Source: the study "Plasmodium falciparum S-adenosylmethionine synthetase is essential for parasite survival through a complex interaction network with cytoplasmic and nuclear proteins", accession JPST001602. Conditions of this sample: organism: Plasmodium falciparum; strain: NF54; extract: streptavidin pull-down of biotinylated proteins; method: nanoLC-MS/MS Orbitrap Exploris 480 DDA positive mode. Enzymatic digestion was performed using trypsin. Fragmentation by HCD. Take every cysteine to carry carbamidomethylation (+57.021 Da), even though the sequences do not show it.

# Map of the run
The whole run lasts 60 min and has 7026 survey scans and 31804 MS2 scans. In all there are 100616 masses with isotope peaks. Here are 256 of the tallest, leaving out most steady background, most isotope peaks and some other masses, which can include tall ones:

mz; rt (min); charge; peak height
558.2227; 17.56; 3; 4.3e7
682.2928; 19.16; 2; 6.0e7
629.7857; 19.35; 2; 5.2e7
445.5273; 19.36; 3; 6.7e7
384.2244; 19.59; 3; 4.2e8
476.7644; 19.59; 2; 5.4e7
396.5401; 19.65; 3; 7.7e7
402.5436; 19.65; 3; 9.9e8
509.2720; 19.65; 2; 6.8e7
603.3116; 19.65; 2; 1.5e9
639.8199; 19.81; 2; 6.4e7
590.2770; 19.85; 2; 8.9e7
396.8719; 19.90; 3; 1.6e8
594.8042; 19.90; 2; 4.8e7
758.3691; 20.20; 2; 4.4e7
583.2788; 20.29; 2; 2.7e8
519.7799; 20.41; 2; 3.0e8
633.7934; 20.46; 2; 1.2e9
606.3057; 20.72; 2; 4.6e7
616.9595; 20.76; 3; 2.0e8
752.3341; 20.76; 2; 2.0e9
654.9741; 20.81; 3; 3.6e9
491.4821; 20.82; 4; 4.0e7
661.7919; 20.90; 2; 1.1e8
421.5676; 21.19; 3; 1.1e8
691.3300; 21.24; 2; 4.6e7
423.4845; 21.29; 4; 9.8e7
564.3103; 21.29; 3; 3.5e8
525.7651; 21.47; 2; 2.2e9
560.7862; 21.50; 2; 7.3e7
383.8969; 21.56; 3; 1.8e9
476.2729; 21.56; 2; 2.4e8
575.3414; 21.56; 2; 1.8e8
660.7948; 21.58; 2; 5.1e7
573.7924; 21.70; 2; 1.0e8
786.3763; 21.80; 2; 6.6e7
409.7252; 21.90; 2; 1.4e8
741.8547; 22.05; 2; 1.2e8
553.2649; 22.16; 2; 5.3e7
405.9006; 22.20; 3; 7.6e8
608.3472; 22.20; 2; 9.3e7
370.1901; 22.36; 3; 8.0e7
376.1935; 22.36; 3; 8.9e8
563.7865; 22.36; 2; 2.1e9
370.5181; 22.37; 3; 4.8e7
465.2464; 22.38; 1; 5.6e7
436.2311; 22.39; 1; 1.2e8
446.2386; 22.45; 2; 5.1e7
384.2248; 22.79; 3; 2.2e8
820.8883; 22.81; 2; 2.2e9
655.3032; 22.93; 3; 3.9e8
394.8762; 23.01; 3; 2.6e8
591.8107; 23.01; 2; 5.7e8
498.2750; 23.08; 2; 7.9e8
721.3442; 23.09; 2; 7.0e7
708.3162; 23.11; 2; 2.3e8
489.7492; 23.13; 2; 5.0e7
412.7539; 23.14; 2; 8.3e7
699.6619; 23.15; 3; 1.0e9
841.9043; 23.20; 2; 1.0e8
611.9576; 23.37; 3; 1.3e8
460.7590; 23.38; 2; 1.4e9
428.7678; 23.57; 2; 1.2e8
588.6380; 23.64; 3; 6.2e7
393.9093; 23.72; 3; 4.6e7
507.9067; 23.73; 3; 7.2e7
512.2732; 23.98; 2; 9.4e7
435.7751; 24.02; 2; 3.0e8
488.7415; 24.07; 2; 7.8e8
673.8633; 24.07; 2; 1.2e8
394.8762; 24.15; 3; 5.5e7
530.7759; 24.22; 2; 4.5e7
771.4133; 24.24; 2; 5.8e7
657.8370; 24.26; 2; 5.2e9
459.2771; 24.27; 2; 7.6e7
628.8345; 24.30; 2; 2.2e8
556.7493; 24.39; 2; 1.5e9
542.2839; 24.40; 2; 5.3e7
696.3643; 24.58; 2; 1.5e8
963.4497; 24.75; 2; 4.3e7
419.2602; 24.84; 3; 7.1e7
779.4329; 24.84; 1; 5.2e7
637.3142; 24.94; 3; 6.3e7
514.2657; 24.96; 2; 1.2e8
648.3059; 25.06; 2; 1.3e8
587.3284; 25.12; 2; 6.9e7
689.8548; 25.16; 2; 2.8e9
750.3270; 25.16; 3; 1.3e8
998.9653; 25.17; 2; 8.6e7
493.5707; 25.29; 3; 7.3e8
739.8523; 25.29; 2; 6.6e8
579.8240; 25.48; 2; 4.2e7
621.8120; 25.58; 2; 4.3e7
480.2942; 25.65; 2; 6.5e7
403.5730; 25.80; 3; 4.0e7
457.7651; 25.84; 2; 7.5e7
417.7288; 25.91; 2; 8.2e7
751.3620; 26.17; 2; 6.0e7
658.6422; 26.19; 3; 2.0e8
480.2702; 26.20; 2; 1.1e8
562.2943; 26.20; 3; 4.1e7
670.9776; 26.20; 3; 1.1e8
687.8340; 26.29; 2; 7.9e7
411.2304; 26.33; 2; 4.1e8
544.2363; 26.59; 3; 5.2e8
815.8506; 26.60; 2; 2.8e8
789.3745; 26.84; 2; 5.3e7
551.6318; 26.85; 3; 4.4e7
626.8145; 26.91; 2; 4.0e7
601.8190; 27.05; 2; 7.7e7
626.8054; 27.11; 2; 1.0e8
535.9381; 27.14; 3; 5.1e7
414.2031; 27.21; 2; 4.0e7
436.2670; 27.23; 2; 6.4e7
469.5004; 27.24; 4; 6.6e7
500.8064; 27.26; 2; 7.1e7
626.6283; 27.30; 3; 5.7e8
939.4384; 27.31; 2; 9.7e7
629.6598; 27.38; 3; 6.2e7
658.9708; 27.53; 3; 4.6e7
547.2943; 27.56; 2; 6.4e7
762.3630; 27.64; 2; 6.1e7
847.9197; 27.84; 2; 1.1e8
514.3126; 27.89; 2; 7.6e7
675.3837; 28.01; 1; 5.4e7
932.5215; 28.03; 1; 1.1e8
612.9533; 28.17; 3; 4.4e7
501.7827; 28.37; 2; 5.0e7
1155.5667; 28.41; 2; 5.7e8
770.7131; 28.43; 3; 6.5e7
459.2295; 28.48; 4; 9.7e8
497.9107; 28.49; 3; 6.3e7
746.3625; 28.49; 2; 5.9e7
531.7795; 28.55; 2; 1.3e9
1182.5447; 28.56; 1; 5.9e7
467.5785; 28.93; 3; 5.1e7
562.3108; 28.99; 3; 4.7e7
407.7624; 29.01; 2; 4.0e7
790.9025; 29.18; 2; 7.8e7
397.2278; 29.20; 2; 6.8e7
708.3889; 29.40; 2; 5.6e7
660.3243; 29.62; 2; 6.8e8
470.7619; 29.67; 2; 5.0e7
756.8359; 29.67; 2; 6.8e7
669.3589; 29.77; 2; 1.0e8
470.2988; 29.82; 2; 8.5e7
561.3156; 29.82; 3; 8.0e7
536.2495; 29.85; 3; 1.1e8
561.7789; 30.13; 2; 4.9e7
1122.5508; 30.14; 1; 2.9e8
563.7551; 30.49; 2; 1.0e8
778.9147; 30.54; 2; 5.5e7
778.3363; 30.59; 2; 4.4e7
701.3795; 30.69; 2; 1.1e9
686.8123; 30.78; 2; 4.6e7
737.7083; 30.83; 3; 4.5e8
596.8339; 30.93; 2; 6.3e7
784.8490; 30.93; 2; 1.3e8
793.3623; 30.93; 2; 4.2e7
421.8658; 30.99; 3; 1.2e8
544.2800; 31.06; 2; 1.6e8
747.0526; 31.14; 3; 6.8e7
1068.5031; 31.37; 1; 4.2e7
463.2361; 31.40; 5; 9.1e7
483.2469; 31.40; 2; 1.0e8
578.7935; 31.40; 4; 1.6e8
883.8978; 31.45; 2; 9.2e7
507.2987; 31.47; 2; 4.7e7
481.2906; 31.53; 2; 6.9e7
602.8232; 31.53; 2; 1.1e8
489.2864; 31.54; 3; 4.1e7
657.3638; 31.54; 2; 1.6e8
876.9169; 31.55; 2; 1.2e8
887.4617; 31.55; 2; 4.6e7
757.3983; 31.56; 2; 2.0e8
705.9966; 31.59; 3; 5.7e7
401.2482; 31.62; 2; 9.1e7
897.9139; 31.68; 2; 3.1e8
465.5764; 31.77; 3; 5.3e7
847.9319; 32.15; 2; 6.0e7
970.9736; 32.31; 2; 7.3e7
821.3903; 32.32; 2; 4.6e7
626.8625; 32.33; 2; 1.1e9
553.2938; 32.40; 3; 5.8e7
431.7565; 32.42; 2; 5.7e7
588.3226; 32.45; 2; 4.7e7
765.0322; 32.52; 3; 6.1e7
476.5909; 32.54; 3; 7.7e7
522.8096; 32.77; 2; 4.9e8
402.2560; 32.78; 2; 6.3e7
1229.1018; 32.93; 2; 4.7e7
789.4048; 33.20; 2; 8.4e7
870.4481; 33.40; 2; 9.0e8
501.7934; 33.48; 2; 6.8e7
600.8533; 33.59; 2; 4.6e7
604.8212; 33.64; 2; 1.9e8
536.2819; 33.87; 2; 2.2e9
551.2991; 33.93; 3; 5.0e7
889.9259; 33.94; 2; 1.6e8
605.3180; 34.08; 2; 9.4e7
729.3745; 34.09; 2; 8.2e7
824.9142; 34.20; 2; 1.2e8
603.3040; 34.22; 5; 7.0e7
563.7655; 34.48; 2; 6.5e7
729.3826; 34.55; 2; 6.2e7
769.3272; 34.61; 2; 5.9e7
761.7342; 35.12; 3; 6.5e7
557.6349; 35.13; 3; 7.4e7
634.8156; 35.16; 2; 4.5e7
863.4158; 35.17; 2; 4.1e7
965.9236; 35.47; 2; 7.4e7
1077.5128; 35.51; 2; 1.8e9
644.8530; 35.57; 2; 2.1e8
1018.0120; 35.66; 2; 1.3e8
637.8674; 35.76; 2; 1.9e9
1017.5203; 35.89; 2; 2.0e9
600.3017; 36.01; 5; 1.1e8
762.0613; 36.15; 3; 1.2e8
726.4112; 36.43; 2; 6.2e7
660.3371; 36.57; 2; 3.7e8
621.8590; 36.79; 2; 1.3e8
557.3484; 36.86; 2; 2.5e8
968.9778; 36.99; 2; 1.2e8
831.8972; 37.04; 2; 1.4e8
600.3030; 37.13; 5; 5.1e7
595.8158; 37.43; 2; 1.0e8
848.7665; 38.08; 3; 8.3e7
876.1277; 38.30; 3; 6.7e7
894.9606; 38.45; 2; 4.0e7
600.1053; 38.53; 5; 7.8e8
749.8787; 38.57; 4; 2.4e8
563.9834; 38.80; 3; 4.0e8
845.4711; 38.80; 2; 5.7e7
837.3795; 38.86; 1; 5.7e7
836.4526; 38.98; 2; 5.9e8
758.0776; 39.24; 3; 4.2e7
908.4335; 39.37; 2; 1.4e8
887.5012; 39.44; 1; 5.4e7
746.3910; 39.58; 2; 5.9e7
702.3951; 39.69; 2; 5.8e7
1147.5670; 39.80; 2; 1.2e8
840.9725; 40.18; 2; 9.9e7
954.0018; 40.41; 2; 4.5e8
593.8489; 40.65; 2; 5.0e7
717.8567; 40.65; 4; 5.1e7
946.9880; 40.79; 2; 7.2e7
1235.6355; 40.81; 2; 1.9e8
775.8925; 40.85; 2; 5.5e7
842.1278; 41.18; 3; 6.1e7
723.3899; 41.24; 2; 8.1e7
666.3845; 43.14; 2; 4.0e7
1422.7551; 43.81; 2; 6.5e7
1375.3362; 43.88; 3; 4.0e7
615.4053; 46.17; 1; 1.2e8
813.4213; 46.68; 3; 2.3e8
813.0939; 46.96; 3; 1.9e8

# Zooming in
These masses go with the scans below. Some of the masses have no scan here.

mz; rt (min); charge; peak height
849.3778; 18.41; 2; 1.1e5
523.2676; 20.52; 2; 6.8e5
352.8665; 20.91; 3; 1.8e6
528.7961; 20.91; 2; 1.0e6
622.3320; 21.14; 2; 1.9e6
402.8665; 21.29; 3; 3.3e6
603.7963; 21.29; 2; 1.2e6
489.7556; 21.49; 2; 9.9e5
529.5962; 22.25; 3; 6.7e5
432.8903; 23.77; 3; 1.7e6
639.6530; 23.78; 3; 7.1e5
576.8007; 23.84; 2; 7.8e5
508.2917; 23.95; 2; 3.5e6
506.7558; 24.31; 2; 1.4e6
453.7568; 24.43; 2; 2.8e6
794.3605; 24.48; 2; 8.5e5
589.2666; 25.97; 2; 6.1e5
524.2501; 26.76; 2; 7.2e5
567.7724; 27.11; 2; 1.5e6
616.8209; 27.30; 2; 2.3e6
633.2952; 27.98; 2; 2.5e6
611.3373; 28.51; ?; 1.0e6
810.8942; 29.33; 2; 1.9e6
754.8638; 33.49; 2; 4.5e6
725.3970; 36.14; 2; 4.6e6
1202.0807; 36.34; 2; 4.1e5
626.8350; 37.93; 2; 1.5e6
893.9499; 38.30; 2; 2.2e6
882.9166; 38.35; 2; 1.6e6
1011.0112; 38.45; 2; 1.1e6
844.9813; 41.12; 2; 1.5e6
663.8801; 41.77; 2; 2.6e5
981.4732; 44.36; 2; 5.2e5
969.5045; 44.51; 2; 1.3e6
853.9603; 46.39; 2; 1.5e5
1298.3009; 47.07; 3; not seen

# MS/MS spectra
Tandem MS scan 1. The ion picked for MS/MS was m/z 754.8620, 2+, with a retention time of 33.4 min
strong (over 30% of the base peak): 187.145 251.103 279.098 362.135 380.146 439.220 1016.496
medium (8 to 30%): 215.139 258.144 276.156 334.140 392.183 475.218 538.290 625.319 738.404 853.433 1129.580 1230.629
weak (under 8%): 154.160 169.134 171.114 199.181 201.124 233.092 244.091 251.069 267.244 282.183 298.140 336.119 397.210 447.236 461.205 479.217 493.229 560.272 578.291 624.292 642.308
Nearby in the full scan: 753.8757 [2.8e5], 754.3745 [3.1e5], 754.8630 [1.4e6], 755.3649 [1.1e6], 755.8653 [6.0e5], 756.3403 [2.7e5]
Peak labels:
a2: 251.103
y8: 1016.496
b3-H2O: 362.135
b2: 279.098
int(TI-CO): 187.145
b3: 380.146
y3: 439.220
y7: 853.433
y9: 1129.580
y5: 625.319
y6: 738.404
b4-H2O: 475.218
y4: 538.290
y10: 1230.629
int(IYD): 392.183
y2-H2O: 258.144
y2: 276.156
int(TI): 215.139
int(YDLS): 479.217
b4: 493.229
int(LS): 201.124
Candidate: DYTIYDLSVYEK 99%

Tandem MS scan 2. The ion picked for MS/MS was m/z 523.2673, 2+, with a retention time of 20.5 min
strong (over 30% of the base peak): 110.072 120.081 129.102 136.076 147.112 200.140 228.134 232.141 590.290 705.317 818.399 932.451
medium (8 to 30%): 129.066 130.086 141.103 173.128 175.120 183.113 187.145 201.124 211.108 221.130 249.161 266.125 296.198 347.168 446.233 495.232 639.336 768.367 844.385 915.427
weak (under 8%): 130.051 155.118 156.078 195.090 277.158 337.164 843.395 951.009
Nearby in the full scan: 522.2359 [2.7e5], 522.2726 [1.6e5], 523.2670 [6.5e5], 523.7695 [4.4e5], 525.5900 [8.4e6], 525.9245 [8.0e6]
Peak labels:
b2: 228.134
y7: 705.317
y2: 232.141
y6: 590.290
y8: 818.399
a2: 200.140
y9: 932.451
b2-NH3: 211.108
y3: 347.168
y1: 175.120
y4: 446.233
Candidate: INIDGSVN[Deamidated]GR 99%

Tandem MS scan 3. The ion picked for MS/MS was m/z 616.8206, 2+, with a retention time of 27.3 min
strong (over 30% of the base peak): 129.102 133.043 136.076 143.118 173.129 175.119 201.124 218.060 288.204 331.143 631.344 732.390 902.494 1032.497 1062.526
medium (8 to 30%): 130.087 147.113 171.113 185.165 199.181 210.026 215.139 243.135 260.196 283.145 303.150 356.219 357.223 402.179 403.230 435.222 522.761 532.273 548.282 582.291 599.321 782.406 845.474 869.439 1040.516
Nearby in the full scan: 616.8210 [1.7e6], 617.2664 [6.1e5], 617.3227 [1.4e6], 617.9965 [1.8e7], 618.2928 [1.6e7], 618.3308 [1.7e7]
Peak labels:
y6: 732.390
y2: 288.204
y8: 902.494
a2: 143.118
y9: 1062.526
imm C(cam): 133.043
int(CG): 218.060
b3: 331.143
y1: 175.119
y5: 631.344
y7: 845.474
b2: 171.113
y4: 532.273
b10-H2O: 1040.516
a3: 303.150
y3: 403.230
int(LT): 215.139
y9-H2O(2+): 522.761
Candidate: AVCGLTVEDIR 99%
Another precursor seems to contribute: TVYSSIFSNSK, charge 2, m/z 616.81; its peaks: y1 147.113, b2 201.124, y4 435.222, y5 582.291, y7 782.406, y8 869.439, y9 1032.497

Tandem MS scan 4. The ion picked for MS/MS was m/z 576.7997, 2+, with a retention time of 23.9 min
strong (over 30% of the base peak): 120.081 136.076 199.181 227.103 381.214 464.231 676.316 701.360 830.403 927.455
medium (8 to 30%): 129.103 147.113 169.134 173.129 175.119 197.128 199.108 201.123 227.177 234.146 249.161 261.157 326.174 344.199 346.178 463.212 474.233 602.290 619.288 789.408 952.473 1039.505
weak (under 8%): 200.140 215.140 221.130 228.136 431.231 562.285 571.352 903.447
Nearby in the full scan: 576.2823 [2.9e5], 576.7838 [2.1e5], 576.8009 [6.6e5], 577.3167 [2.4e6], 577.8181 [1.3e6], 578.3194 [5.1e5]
Peak labels:
imm Y: 136.076
y6: 676.316
y1-H2O: 129.103
y1: 147.113
y7: 789.408
y4: 463.212
a2: 173.129
y2: 261.157
b2: 201.123
y8: 952.473
y9: 1039.505
b3-H2O: 346.178
y5: 562.285
Candidate: LSYLNVSDNK 99%

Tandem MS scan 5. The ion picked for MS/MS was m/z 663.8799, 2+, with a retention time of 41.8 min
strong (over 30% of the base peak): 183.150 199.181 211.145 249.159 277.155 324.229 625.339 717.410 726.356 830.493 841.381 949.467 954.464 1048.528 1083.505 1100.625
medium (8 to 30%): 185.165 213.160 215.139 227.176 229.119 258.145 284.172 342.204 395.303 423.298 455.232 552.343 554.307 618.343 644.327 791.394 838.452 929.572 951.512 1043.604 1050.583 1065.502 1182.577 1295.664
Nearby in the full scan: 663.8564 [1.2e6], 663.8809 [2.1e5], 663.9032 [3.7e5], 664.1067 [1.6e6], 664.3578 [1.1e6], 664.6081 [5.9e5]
Peak labels:
b2: 277.155
y5: 625.339
a2: 249.159
y9: 1050.583
y7: 838.452
y8: 951.512
Candidate: IYVINVPSFFK 90%
Another precursor seems to contribute: SKGEELFTGVVPILVELDGDVNGHK, charge 4, m/z 663.86; its peaks: y2 284.172, y5 554.307, b6 644.327, y7 726.356, b7 791.394, y8 841.381, b9 949.467, y9 954.464, b10 1048.528, y10 1083.505, y11 1182.577, y12 1295.664

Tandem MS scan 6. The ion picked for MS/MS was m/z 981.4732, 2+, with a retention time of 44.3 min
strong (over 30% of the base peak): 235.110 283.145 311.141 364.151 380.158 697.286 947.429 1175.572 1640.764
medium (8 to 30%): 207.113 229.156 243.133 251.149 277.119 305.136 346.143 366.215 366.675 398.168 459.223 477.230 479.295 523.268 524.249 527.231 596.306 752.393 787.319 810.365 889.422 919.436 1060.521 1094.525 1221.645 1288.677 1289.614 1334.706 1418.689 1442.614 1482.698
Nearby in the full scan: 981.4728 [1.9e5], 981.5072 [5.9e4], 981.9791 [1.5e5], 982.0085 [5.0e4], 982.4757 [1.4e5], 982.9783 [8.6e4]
Peak labels:
y10: 1175.572
a2: 283.145
int(SFE): 364.151
b2: 311.141
int(PYYSAD): 697.286
b3-H2O: 380.158
y3: 366.215
y7: 752.393
b4-H2O: 527.231
y2: 229.156
y4: 479.295
b3: 398.168
y11: 1288.677
y9-H2O: 1060.521
Candidate: YFSFELPYYSADIHPL 99%

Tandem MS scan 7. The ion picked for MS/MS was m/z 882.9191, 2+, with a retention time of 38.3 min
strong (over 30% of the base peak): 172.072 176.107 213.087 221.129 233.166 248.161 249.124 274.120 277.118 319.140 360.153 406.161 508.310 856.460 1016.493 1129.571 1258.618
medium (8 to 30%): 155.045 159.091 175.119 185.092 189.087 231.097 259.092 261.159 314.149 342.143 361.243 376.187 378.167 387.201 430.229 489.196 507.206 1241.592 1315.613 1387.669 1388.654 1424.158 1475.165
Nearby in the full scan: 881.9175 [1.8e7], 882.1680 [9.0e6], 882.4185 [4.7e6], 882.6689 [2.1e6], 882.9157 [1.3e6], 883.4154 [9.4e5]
Peak labels:
y8: 1016.493
int(FE): 277.118
y9: 1129.571
y2: 248.161
y7: 856.460
y10: 1258.618
int(TF): 249.124
b2-H2O: 213.087
y4: 508.310
int(FEE): 406.161
int(TF-CO): 221.129
int(FL-CO): 233.166
int(LC): 274.120
b3-H2O: 360.153
int(EE): 259.092
y3: 361.243
b2: 231.097
b4-H2O: 489.196
b3: 378.167
y11: 1387.669
b4: 507.206
int(FL): 261.159
y10-NH3: 1241.592
Candidate: ETFEELCSNFFLTK 90%

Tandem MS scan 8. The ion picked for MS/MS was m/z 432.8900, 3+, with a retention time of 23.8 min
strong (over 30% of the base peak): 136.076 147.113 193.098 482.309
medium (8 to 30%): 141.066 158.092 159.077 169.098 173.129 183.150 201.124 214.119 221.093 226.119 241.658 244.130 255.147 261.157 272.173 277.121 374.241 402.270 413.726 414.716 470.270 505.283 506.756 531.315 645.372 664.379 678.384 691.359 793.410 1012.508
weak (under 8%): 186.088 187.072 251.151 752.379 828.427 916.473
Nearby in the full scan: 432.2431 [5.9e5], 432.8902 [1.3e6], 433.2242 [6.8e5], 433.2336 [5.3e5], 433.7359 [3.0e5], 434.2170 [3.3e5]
Peak labels:
y1: 147.113
y8(2+): 506.756
y2: 261.157
y3: 374.241
b2: 214.119
y6(2+): 414.716
y8: 1012.508
y5: 691.359
y4: 505.283
y2-NH3: 244.130
y6: 828.427
Candidate: VNAPSHWMLNK 99%

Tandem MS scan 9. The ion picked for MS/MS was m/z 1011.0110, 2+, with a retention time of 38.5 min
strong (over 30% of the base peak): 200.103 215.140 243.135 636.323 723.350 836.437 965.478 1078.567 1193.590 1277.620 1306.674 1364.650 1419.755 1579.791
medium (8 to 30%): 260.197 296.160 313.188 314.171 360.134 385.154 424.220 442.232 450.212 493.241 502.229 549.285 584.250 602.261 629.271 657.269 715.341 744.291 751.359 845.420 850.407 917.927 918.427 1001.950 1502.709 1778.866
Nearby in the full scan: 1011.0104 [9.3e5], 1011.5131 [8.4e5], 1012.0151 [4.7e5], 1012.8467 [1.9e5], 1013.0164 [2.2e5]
Peak labels:
y11: 1193.590
y12: 1306.674
y9: 965.478
a2: 215.140
y7: 723.350
y10: 1078.567
y14: 1579.791
y13: 1419.755
y8: 836.437
int(AQ): 200.103
y6: 636.323
b2: 243.135
b3-H2O: 296.160
b4-H2O: 424.220
y2: 260.197
int(IAQ): 313.188
b5-H2O: 584.250
int(AQC): 360.134
y5: 549.285
y16: 1778.866
b4: 442.232
b6: 715.341
b3: 314.171
b5: 602.261
y15-H2O(2+): 845.420
Candidate: EIAQCLLDIELSSSSDIK 99%

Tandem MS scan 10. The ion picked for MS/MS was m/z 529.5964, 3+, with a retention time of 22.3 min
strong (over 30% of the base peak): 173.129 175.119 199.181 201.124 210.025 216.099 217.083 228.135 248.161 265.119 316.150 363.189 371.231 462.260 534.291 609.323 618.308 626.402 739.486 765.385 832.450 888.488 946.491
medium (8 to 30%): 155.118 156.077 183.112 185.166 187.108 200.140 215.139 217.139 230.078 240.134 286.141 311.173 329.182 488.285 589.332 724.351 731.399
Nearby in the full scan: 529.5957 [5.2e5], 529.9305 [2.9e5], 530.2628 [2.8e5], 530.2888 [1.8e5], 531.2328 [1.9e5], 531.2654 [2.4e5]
Peak labels:
y2: 248.161
y4: 462.260
y3: 363.189
b3: 371.231
y5: 609.323
int(VDT): 316.150
b4: 534.291
y6: 724.351
b2-H2O: 240.134
Candidate: KEIYNTNDFVDTK 99%
Another precursor seems to contribute: INTINIEDK, charge 2, m/z 530.29; its peaks: b2 228.135, b3 329.182, y5 618.308, y6 731.399, y8 946.491

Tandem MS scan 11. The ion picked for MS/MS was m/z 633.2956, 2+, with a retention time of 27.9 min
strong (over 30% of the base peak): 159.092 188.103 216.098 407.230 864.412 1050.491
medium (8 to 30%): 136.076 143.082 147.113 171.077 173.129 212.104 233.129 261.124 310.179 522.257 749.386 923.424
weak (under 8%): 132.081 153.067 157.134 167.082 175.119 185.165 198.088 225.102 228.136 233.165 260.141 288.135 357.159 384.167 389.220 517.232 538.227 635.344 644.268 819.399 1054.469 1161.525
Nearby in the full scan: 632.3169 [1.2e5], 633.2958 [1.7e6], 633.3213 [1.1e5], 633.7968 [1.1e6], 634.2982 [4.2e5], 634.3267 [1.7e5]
Peak labels:
y3: 407.230
imm W: 159.092
y7: 864.412
a2: 188.103
y8: 1050.491
b2: 216.098
y1: 147.113
imm Y: 136.076
y6: 749.386
y2: 310.179
int(PY-CO): 233.129
y4: 522.257
int(PY): 261.124
int(TW-CO): 260.141
b2-H2O: 198.088
y8-NH3(2+): 517.232
y5: 635.344
y3-H2O: 389.220
int(NL): 228.136
int(TW): 288.135
b3-H2O: 384.167
Candidate: NTWDNLDPYK 99%

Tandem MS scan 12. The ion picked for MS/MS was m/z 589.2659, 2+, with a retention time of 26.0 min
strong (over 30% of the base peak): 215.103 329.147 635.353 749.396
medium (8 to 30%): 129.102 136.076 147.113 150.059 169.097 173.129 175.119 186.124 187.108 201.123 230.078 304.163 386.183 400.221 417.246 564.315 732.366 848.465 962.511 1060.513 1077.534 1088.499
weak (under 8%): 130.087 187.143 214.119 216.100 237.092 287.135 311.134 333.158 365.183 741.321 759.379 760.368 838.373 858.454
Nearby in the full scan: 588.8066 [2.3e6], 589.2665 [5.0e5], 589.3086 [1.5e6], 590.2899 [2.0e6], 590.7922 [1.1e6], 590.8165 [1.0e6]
Peak labels:
y1: 150.059
b3: 386.183
y2: 237.092
b6: 741.321
Candidate: TFHPEEISSM 80%

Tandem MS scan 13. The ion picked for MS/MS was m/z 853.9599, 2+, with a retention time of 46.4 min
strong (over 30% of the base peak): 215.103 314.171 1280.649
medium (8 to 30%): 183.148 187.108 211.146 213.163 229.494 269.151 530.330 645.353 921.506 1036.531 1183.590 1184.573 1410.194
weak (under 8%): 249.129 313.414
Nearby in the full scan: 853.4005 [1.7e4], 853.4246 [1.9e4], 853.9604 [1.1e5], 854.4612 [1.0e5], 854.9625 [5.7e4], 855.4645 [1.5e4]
Peak labels:
y10: 1280.649
b2: 215.103
b3: 314.171
a2: 187.108
y8: 1036.531
y7: 921.506
y4: 530.330
int(LP): 211.146
y9: 1183.590
int(LP-CO): 183.148
y5: 645.353
Candidate: DVVLPFDYIDIEIR 99%

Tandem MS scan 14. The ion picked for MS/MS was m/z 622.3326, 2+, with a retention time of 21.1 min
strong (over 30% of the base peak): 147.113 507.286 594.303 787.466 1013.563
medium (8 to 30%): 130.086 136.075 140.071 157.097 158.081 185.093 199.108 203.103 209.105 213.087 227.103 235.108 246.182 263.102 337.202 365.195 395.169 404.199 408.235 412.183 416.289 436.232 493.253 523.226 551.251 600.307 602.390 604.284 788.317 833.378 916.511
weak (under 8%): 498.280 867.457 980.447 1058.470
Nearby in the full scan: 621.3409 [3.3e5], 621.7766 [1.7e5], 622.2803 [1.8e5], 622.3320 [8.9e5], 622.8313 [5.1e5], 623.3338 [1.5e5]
Peak labels:
y10(2+): 507.286
y8: 787.466
y10: 1013.563
y1: 147.113
y9: 916.511
int(PE): 227.103
int(TP): 199.108
a2: 203.103
y6: 602.390
y1-NH3: 130.086
y4: 416.289
int(PEGQ): 412.183
int(VG): 157.097
y2: 246.182
b2-H2O: 213.087
y10-H2O(2+): 498.280
Candidate: ETPEGQSVGLVK 99%

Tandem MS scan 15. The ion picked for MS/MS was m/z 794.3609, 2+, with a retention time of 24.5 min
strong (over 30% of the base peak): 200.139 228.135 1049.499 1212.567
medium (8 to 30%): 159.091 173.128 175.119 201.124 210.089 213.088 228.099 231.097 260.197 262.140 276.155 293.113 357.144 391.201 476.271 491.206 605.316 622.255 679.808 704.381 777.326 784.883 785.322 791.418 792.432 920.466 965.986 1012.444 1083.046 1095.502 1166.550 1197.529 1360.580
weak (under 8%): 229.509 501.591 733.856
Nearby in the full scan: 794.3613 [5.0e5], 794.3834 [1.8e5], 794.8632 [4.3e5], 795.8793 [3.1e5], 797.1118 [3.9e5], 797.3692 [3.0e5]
Peak labels:
a2: 200.139
b2: 228.135
y10: 1197.529
y6: 785.322
y5: 622.255
y11: 1360.580
y2: 262.140
y4: 491.206
y8: 1012.444
b3: 391.201
Candidate: NIYGQNIYMNDDK 99%

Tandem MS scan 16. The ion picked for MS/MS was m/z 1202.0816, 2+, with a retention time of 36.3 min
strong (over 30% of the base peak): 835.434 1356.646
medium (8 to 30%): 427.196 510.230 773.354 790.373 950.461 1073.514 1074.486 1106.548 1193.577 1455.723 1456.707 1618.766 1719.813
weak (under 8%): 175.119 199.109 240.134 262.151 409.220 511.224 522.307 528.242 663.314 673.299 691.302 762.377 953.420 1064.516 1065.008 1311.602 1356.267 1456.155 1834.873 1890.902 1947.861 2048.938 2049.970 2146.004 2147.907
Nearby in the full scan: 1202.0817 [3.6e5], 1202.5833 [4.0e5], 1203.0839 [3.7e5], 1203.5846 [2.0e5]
Peak labels:
y7: 835.434
y12: 1356.646
y13: 1455.723
y11: 1193.577
y20(2+): 1073.514
y8: 950.461
y10: 1106.548
y14: 1618.766
int(PTGGN): 427.196
y15: 1719.813
y20: 2146.004
y3: 409.220
y20-NH3(2+): 1065.008
y1: 175.119
y4: 522.307
int(PTGGNT): 528.242
y19: 2048.938
y2: 262.151
int(PT): 199.109
b3-H2O: 240.134
y17: 1890.902
y20-H2O(2+): 1064.516
Candidate: GSIPTGGNTYVYSGVDPSELFSR 99%

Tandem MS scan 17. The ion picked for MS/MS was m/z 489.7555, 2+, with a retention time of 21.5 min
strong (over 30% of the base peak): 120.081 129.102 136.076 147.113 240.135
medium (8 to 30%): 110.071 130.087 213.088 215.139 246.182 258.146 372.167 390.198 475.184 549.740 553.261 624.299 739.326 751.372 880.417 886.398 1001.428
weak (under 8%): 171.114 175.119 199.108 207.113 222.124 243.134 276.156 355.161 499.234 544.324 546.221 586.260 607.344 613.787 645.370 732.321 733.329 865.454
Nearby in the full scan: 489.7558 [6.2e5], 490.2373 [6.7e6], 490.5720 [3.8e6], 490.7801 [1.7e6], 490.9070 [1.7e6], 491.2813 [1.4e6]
Peak labels:
y1-H2O: 129.102
imm F: 120.081
y1: 147.113
y2: 246.182
imm H: 110.071
y1-NH3: 130.087
b3: 372.167
int(HFVD): 499.234
b6: 733.329
y5: 607.344
a2: 207.113
Candidate: FSHFVDVK 90%

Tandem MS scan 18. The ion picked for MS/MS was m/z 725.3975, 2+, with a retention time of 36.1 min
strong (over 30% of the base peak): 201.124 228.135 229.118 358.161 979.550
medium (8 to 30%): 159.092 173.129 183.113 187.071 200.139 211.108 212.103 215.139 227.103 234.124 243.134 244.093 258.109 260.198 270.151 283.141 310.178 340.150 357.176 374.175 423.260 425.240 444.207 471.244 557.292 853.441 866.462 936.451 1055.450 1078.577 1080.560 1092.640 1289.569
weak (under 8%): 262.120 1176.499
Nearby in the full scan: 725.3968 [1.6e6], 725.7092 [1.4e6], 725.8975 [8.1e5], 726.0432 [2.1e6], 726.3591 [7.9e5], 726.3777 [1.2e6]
Peak labels:
a2: 201.124
b3: 358.161
b2: 229.118
y8: 979.550
int(IN): 228.135
y7: 866.462
y2: 310.178
b2-H2O: 211.108
int(INSE): 444.207
int(LE-CO): 215.139
y9: 1092.640
b3-H2O: 340.150
b4: 471.244
int(IN-CO): 200.139
int(LE): 243.134
y3: 423.260
Candidate: DLEIINSELIYK 99%

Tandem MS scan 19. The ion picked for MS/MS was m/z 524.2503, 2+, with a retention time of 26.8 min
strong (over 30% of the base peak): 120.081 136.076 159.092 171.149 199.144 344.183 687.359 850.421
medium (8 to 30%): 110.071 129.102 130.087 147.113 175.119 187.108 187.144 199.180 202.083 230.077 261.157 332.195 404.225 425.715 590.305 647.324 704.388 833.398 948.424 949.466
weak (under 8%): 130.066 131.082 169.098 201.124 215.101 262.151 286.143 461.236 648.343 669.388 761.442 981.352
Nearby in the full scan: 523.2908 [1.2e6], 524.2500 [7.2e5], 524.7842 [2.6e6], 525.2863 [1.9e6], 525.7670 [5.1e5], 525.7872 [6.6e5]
Peak labels:
imm W: 159.092
y1-H2O: 129.102
y1: 147.113
y5: 647.324
y6: 833.398
y7: 948.424
y1-NH3: 130.087
a2: 187.108
y3: 332.195
y2: 261.157
y4: 461.236
b2: 215.101
Candidate: VDWWEANK 99%

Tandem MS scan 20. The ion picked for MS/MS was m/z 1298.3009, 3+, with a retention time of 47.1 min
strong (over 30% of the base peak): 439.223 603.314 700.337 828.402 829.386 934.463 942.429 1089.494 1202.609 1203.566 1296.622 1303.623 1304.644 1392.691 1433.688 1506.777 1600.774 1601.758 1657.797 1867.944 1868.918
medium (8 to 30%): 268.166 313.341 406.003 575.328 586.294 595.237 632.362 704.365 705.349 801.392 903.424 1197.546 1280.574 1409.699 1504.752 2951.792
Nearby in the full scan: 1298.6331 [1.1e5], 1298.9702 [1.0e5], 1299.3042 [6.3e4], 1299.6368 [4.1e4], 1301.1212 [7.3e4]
Peak labels:
y13: 1600.774
y14: 1657.797
y8: 1089.494
y7: 942.429
y10: 1303.623
y16: 1867.944
y5: 700.337
y16(2+): 934.463
y6: 828.402
b5: 603.314
b12-NH3: 1392.691
b11: 1296.622
y3: 439.223
y9: 1202.609
y14(2+): 829.386
b10: 1197.546
int(PIG): 268.166
b13-H2O: 1504.752
b12: 1409.699
b7-NH3: 801.392
y4: 586.294
b6: 704.365
Candidate: FLENVTNTYDVIIVDSSDPIGPAETLFNQNFYEK 90%

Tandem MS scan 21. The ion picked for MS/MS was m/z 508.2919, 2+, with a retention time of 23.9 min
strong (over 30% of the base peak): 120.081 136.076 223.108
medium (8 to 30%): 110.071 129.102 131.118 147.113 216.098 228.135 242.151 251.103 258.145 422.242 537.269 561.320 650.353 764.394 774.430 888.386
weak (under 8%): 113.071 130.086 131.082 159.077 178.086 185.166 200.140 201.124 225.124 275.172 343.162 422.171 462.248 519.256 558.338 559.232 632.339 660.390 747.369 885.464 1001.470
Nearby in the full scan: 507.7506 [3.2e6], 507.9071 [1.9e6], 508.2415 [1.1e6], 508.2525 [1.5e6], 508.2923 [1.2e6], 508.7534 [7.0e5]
Peak labels:
y7: 774.430
y5: 561.320
b2: 242.151
y4: 462.248
y6: 660.390
b2-NH3: 225.124
y8-NH3: 885.464
Candidate: LQNVVVMGR 90%
Another precursor seems to contribute: GTFSQLSELHCDK, charge 3, m/z 507.91; its peaks: y1 147.113, b2 159.077, y3 422.171, y4 559.232, y7 888.386, y8 1001.470

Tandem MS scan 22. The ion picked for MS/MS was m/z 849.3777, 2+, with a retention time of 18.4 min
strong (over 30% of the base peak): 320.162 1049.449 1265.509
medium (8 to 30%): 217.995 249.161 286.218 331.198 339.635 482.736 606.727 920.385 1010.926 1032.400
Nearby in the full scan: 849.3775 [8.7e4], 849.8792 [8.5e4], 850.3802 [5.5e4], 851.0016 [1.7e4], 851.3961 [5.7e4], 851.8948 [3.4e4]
Peak labels:
y11: 1265.509
b3: 320.162
y9-NH3: 1032.400
y3: 331.198
y8: 920.385
Candidate: GVYISEESNNNCPSK 90%

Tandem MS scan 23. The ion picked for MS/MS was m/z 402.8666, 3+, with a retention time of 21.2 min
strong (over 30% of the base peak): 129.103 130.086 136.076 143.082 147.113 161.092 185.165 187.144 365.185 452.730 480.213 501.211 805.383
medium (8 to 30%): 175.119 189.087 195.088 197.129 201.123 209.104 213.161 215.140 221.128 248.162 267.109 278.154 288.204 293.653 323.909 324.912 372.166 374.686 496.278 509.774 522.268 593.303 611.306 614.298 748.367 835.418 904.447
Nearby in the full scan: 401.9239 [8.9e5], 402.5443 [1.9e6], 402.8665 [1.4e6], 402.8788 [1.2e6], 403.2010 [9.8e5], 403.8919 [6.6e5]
Peak labels:
imm Y: 136.076
y1: 147.113
y1-H2O: 129.103
y4: 480.213
b4: 501.211
y1-NH3: 130.086
y3: 365.185
b3: 372.166
y5: 593.303
b5: 614.298
y2: 278.154
y7: 835.418
y9(2+): 522.268
Candidate: YAHEIIDSMK 99%

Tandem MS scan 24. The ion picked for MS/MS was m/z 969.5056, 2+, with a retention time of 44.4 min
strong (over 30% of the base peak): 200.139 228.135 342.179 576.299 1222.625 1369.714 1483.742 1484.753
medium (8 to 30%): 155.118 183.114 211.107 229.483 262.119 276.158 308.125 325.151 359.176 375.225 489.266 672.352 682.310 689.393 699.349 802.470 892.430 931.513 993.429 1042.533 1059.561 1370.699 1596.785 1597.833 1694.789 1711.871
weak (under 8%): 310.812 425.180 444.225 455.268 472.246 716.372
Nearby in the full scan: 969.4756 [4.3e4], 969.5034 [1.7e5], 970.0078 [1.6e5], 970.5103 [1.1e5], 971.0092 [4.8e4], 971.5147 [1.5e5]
Peak labels:
b2: 228.135
a2: 200.139
y5: 576.299
b3: 342.179
y10: 1222.625
y12+i: 1484.753
y12: 1483.742
y11: 1369.714
y9: 1059.561
y4: 489.266
y7: 802.470
y6: 689.393
y8: 931.513
y9-NH3: 1042.533
b3-NH3: 325.151
y2: 276.158
b2-NH3: 211.107
y3: 375.225
int(NF): 262.119
b6-NH3: 699.349
y6-NH3: 672.352
b4: 455.268
b6: 716.372
y4-NH3: 472.246
int(NFY): 425.180
Candidate: NLNLNFYQELLSNVEK 99%

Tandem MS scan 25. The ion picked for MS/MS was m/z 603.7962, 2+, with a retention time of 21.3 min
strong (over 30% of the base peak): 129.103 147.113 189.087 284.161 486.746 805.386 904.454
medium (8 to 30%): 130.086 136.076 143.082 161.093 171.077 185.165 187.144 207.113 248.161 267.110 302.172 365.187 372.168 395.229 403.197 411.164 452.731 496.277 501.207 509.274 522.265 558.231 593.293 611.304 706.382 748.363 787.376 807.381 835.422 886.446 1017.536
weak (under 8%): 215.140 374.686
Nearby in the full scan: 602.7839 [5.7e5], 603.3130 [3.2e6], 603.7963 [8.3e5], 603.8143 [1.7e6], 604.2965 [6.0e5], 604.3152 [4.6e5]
Same neutral mass as scan 23, in a different charge state and at about the same time. Recurring here: that scan's b3, b4, y1, y3, y5, y7 and y9(2+).
Peak labels:
y1: 147.113
y8(2+): 486.746
y1-H2O: 129.103
y1-NH3: 130.086
y7: 835.422
imm Y: 136.076
y6: 706.382
y9(2+): 522.265
b3: 372.168
y3: 365.187
b4: 501.207
y5: 593.293
a2: 207.113
Candidate: YAHEIIDSMK 99%
Another precursor seems to contribute: STLVGHDTFTK, charge 2, m/z 603.31; its peaks: b2 189.087, y2 248.161, b3 302.172, y3 395.229, y4 496.277, y5 611.304, y6 748.363, y7 805.386, y8 904.454, y9 1017.536

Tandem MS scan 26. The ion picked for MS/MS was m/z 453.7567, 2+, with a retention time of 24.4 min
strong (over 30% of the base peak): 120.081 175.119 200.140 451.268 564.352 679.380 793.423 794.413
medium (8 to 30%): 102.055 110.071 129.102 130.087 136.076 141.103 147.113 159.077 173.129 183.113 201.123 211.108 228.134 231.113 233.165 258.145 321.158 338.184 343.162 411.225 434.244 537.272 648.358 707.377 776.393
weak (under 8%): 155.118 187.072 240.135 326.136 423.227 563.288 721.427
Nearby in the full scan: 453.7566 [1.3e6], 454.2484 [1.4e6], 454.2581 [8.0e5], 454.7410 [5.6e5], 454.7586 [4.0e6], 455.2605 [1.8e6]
Peak labels:
y6: 793.423
y5: 679.380
y3: 451.268
y4: 564.352
a2: 200.140
y1: 175.119
y6-NH3: 776.393
imm Y: 136.076
b3: 343.162
b2: 228.134
y2: 338.184
y2-NH3: 321.158
b2-NH3: 211.108
y3-NH3: 434.244
b3-NH3: 326.136
Candidate: INDILYR 99%

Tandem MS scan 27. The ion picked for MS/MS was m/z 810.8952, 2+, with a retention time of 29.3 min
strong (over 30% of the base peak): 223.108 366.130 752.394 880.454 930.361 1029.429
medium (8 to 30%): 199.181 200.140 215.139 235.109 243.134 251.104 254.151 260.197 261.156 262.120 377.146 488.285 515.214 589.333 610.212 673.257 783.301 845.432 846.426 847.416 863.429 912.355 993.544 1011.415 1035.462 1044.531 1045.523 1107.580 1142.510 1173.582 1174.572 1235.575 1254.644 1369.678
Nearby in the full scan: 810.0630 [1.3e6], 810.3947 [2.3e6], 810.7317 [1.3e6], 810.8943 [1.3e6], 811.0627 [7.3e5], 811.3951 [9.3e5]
Peak labels: -
Candidate: unknown
Seems to contain ions of: EQYHDQEVLLEAQNNDEILK, charge 3, m/z 810.06; its peaks: y2 260.197, b5 673.257, y7 845.432, b7 930.361, b8 1029.429, y9 1044.531, b9 1142.510, y10 1173.582

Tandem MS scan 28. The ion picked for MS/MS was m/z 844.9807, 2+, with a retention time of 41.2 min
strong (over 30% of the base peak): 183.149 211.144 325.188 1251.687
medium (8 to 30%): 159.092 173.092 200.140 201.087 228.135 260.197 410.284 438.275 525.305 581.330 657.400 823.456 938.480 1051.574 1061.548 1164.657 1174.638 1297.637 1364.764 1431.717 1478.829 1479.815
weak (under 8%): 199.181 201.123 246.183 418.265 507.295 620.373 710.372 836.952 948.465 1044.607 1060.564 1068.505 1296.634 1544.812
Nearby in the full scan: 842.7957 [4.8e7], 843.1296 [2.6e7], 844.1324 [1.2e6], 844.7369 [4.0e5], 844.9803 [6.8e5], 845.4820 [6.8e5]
Peak labels:
b3: 325.188
a2: 183.149
y11: 1251.687
b2: 211.144
y9: 1051.574
int(TA): 173.092
y13: 1478.829
y8: 938.480
int(IN): 228.135
int(IN-CO): 200.140
b4: 438.275
y5: 581.330
y7: 823.456
y10: 1164.657
y12: 1364.764
b5: 525.305
y6: 710.372
b6-H2O: 620.373
b5-H2O: 507.295
int(IS): 201.123
y4: 418.265
y2: 246.183
Candidate: PINISLIDLEYTAVK 99%

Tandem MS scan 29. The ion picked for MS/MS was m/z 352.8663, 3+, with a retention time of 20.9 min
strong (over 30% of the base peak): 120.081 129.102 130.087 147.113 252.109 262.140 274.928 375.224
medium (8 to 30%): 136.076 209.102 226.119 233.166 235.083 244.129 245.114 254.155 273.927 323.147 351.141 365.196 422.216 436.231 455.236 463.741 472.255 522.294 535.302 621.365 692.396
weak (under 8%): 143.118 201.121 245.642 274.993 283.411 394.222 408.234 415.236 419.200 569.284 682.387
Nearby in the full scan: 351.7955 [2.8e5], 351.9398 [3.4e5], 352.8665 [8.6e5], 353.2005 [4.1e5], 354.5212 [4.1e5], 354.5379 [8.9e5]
Peak labels:
imm F: 120.081
y2: 262.140
y1: 147.113
y1-H2O: 129.102
y1-NH3: 130.087
y3: 375.224
int(NH): 252.109
b3: 365.196
y4: 522.294
b4: 436.231
int(NHA): 323.147
b5: 535.302
int(HA): 209.102
y8(2+): 472.255
y8-NH3(2+): 463.741
y5: 621.365
y6: 692.396
int(NHAV): 422.216
y2-NH3: 245.114
y2-H2O: 244.129
a4: 408.234
b4-NH3: 419.200
y7(2+): 415.236
Candidate: LNHAVFIDK 99%

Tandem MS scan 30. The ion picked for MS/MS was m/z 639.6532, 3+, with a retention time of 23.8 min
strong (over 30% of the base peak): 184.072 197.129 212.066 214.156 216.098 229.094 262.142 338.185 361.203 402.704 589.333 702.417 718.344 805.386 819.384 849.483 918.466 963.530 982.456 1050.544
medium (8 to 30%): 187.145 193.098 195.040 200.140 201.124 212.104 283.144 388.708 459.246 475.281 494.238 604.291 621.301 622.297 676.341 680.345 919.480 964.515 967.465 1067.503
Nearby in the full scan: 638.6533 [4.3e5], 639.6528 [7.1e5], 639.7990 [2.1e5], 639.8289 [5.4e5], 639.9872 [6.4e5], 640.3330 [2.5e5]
Peak labels:
y7: 819.384
b7-NH3: 805.386
b7-H2O(2+): 402.704
y8: 982.456
b8-NH3: 918.466
y6: 718.344
b6-H2O(2+): 338.185
y2: 262.142
int(TN): 216.098
a2: 214.156
y3: 361.203
y5: 604.291
int(IHNE): 494.238
int(LS): 201.124
b6-NH3: 676.341
b8-H2O(2+): 459.246
Candidate: QLSIHNELYTNENVDK 90%

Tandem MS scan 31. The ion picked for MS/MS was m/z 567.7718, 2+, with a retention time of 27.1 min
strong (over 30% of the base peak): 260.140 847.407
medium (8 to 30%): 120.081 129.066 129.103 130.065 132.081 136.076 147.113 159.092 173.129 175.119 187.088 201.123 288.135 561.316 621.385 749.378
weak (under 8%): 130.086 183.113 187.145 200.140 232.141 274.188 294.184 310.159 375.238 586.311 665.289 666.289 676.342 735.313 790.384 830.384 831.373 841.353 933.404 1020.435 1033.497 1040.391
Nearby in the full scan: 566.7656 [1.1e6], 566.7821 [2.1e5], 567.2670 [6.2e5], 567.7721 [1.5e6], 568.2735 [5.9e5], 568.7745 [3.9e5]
Peak labels:
y7: 847.407
a2: 260.140
int(TV-CO): 173.129
y4: 561.316
y1: 175.119
b2: 288.135
imm W: 159.092
int(TV): 201.123
y6: 790.384
y3: 375.238
y5: 676.342
y7-NH3: 830.384
y2: 274.188
int(TV-H2O): 183.113
Candidate: TWGNDWTVR 99%

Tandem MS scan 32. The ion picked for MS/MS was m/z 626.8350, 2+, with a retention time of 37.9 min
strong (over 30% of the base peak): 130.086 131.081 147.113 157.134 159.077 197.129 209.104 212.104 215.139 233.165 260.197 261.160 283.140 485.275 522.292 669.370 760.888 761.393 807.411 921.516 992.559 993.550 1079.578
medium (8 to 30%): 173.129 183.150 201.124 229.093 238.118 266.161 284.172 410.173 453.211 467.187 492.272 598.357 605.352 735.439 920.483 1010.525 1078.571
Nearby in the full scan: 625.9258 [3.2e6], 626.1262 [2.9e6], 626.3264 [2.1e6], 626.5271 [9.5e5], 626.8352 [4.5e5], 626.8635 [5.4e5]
Peak labels:
a2: 215.139
y1: 147.113
y2: 260.197
y5: 669.370
y1-NH3: 130.086
y4: 522.292
y8: 1010.525
int(FFD): 410.173
b4-H2O: 453.211
Candidate: EINNLFFDIK 99%
Another precursor seems to contribute: KVADALTNAVAHVDDMPNALSALSDLHAHK, charge 5, m/z 625.72; its peaks: y2 284.172, b5 485.275, b6 598.357, y5 605.352, y7 807.411, y10 1078.571

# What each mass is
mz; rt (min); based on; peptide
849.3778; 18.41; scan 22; GVYISEESNNNCPSK
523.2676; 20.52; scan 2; INIDGSVN[Deamidated]GR
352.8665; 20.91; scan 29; LNHAVFIDK
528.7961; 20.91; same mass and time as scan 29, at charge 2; LNHAVFIDK
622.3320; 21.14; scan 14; ETPEGQSVGLVK
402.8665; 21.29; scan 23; YAHEIIDSMK
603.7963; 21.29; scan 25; YAHEIIDSMK
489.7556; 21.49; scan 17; FSHFVDVK
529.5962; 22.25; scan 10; KEIYNTNDFVDTK
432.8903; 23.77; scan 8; VNAPSHWMLNK
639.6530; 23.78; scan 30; QLSIHNELYTNENVDK
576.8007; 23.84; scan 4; LSYLNVSDNK
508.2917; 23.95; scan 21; LQNVVVMGR
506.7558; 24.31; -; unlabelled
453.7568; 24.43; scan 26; INDILYR
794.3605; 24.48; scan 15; NIYGQNIYMNDDK
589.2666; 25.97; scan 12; TFHPEEISSM (uncertain)
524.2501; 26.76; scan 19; VDWWEANK
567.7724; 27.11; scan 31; TWGNDWTVR
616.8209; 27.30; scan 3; AVCGLTVEDIR
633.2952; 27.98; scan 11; NTWDNLDPYK
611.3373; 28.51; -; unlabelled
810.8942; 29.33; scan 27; unlabelled
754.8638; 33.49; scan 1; DYTIYDLSVYEK
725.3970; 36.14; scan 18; DLEIINSELIYK
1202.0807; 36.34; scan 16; GSIPTGGNTYVYSGVDPSELFSR
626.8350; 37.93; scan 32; EINNLFFDIK
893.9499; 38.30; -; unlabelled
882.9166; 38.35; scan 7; ETFEELCSNFFLTK
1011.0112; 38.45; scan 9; EIAQCLLDIELSSSSDIK
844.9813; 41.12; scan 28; PINISLIDLEYTAVK
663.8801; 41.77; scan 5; IYVINVPSFFK
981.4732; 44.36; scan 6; YFSFELPYYSADIHPL
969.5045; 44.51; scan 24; NLNLNFYQELLSNVEK
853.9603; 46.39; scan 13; DVVLPFDYIDIEIR
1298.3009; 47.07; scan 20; FLENVTNTYDVIIVDSSDPIGPAETLFNQNFYEK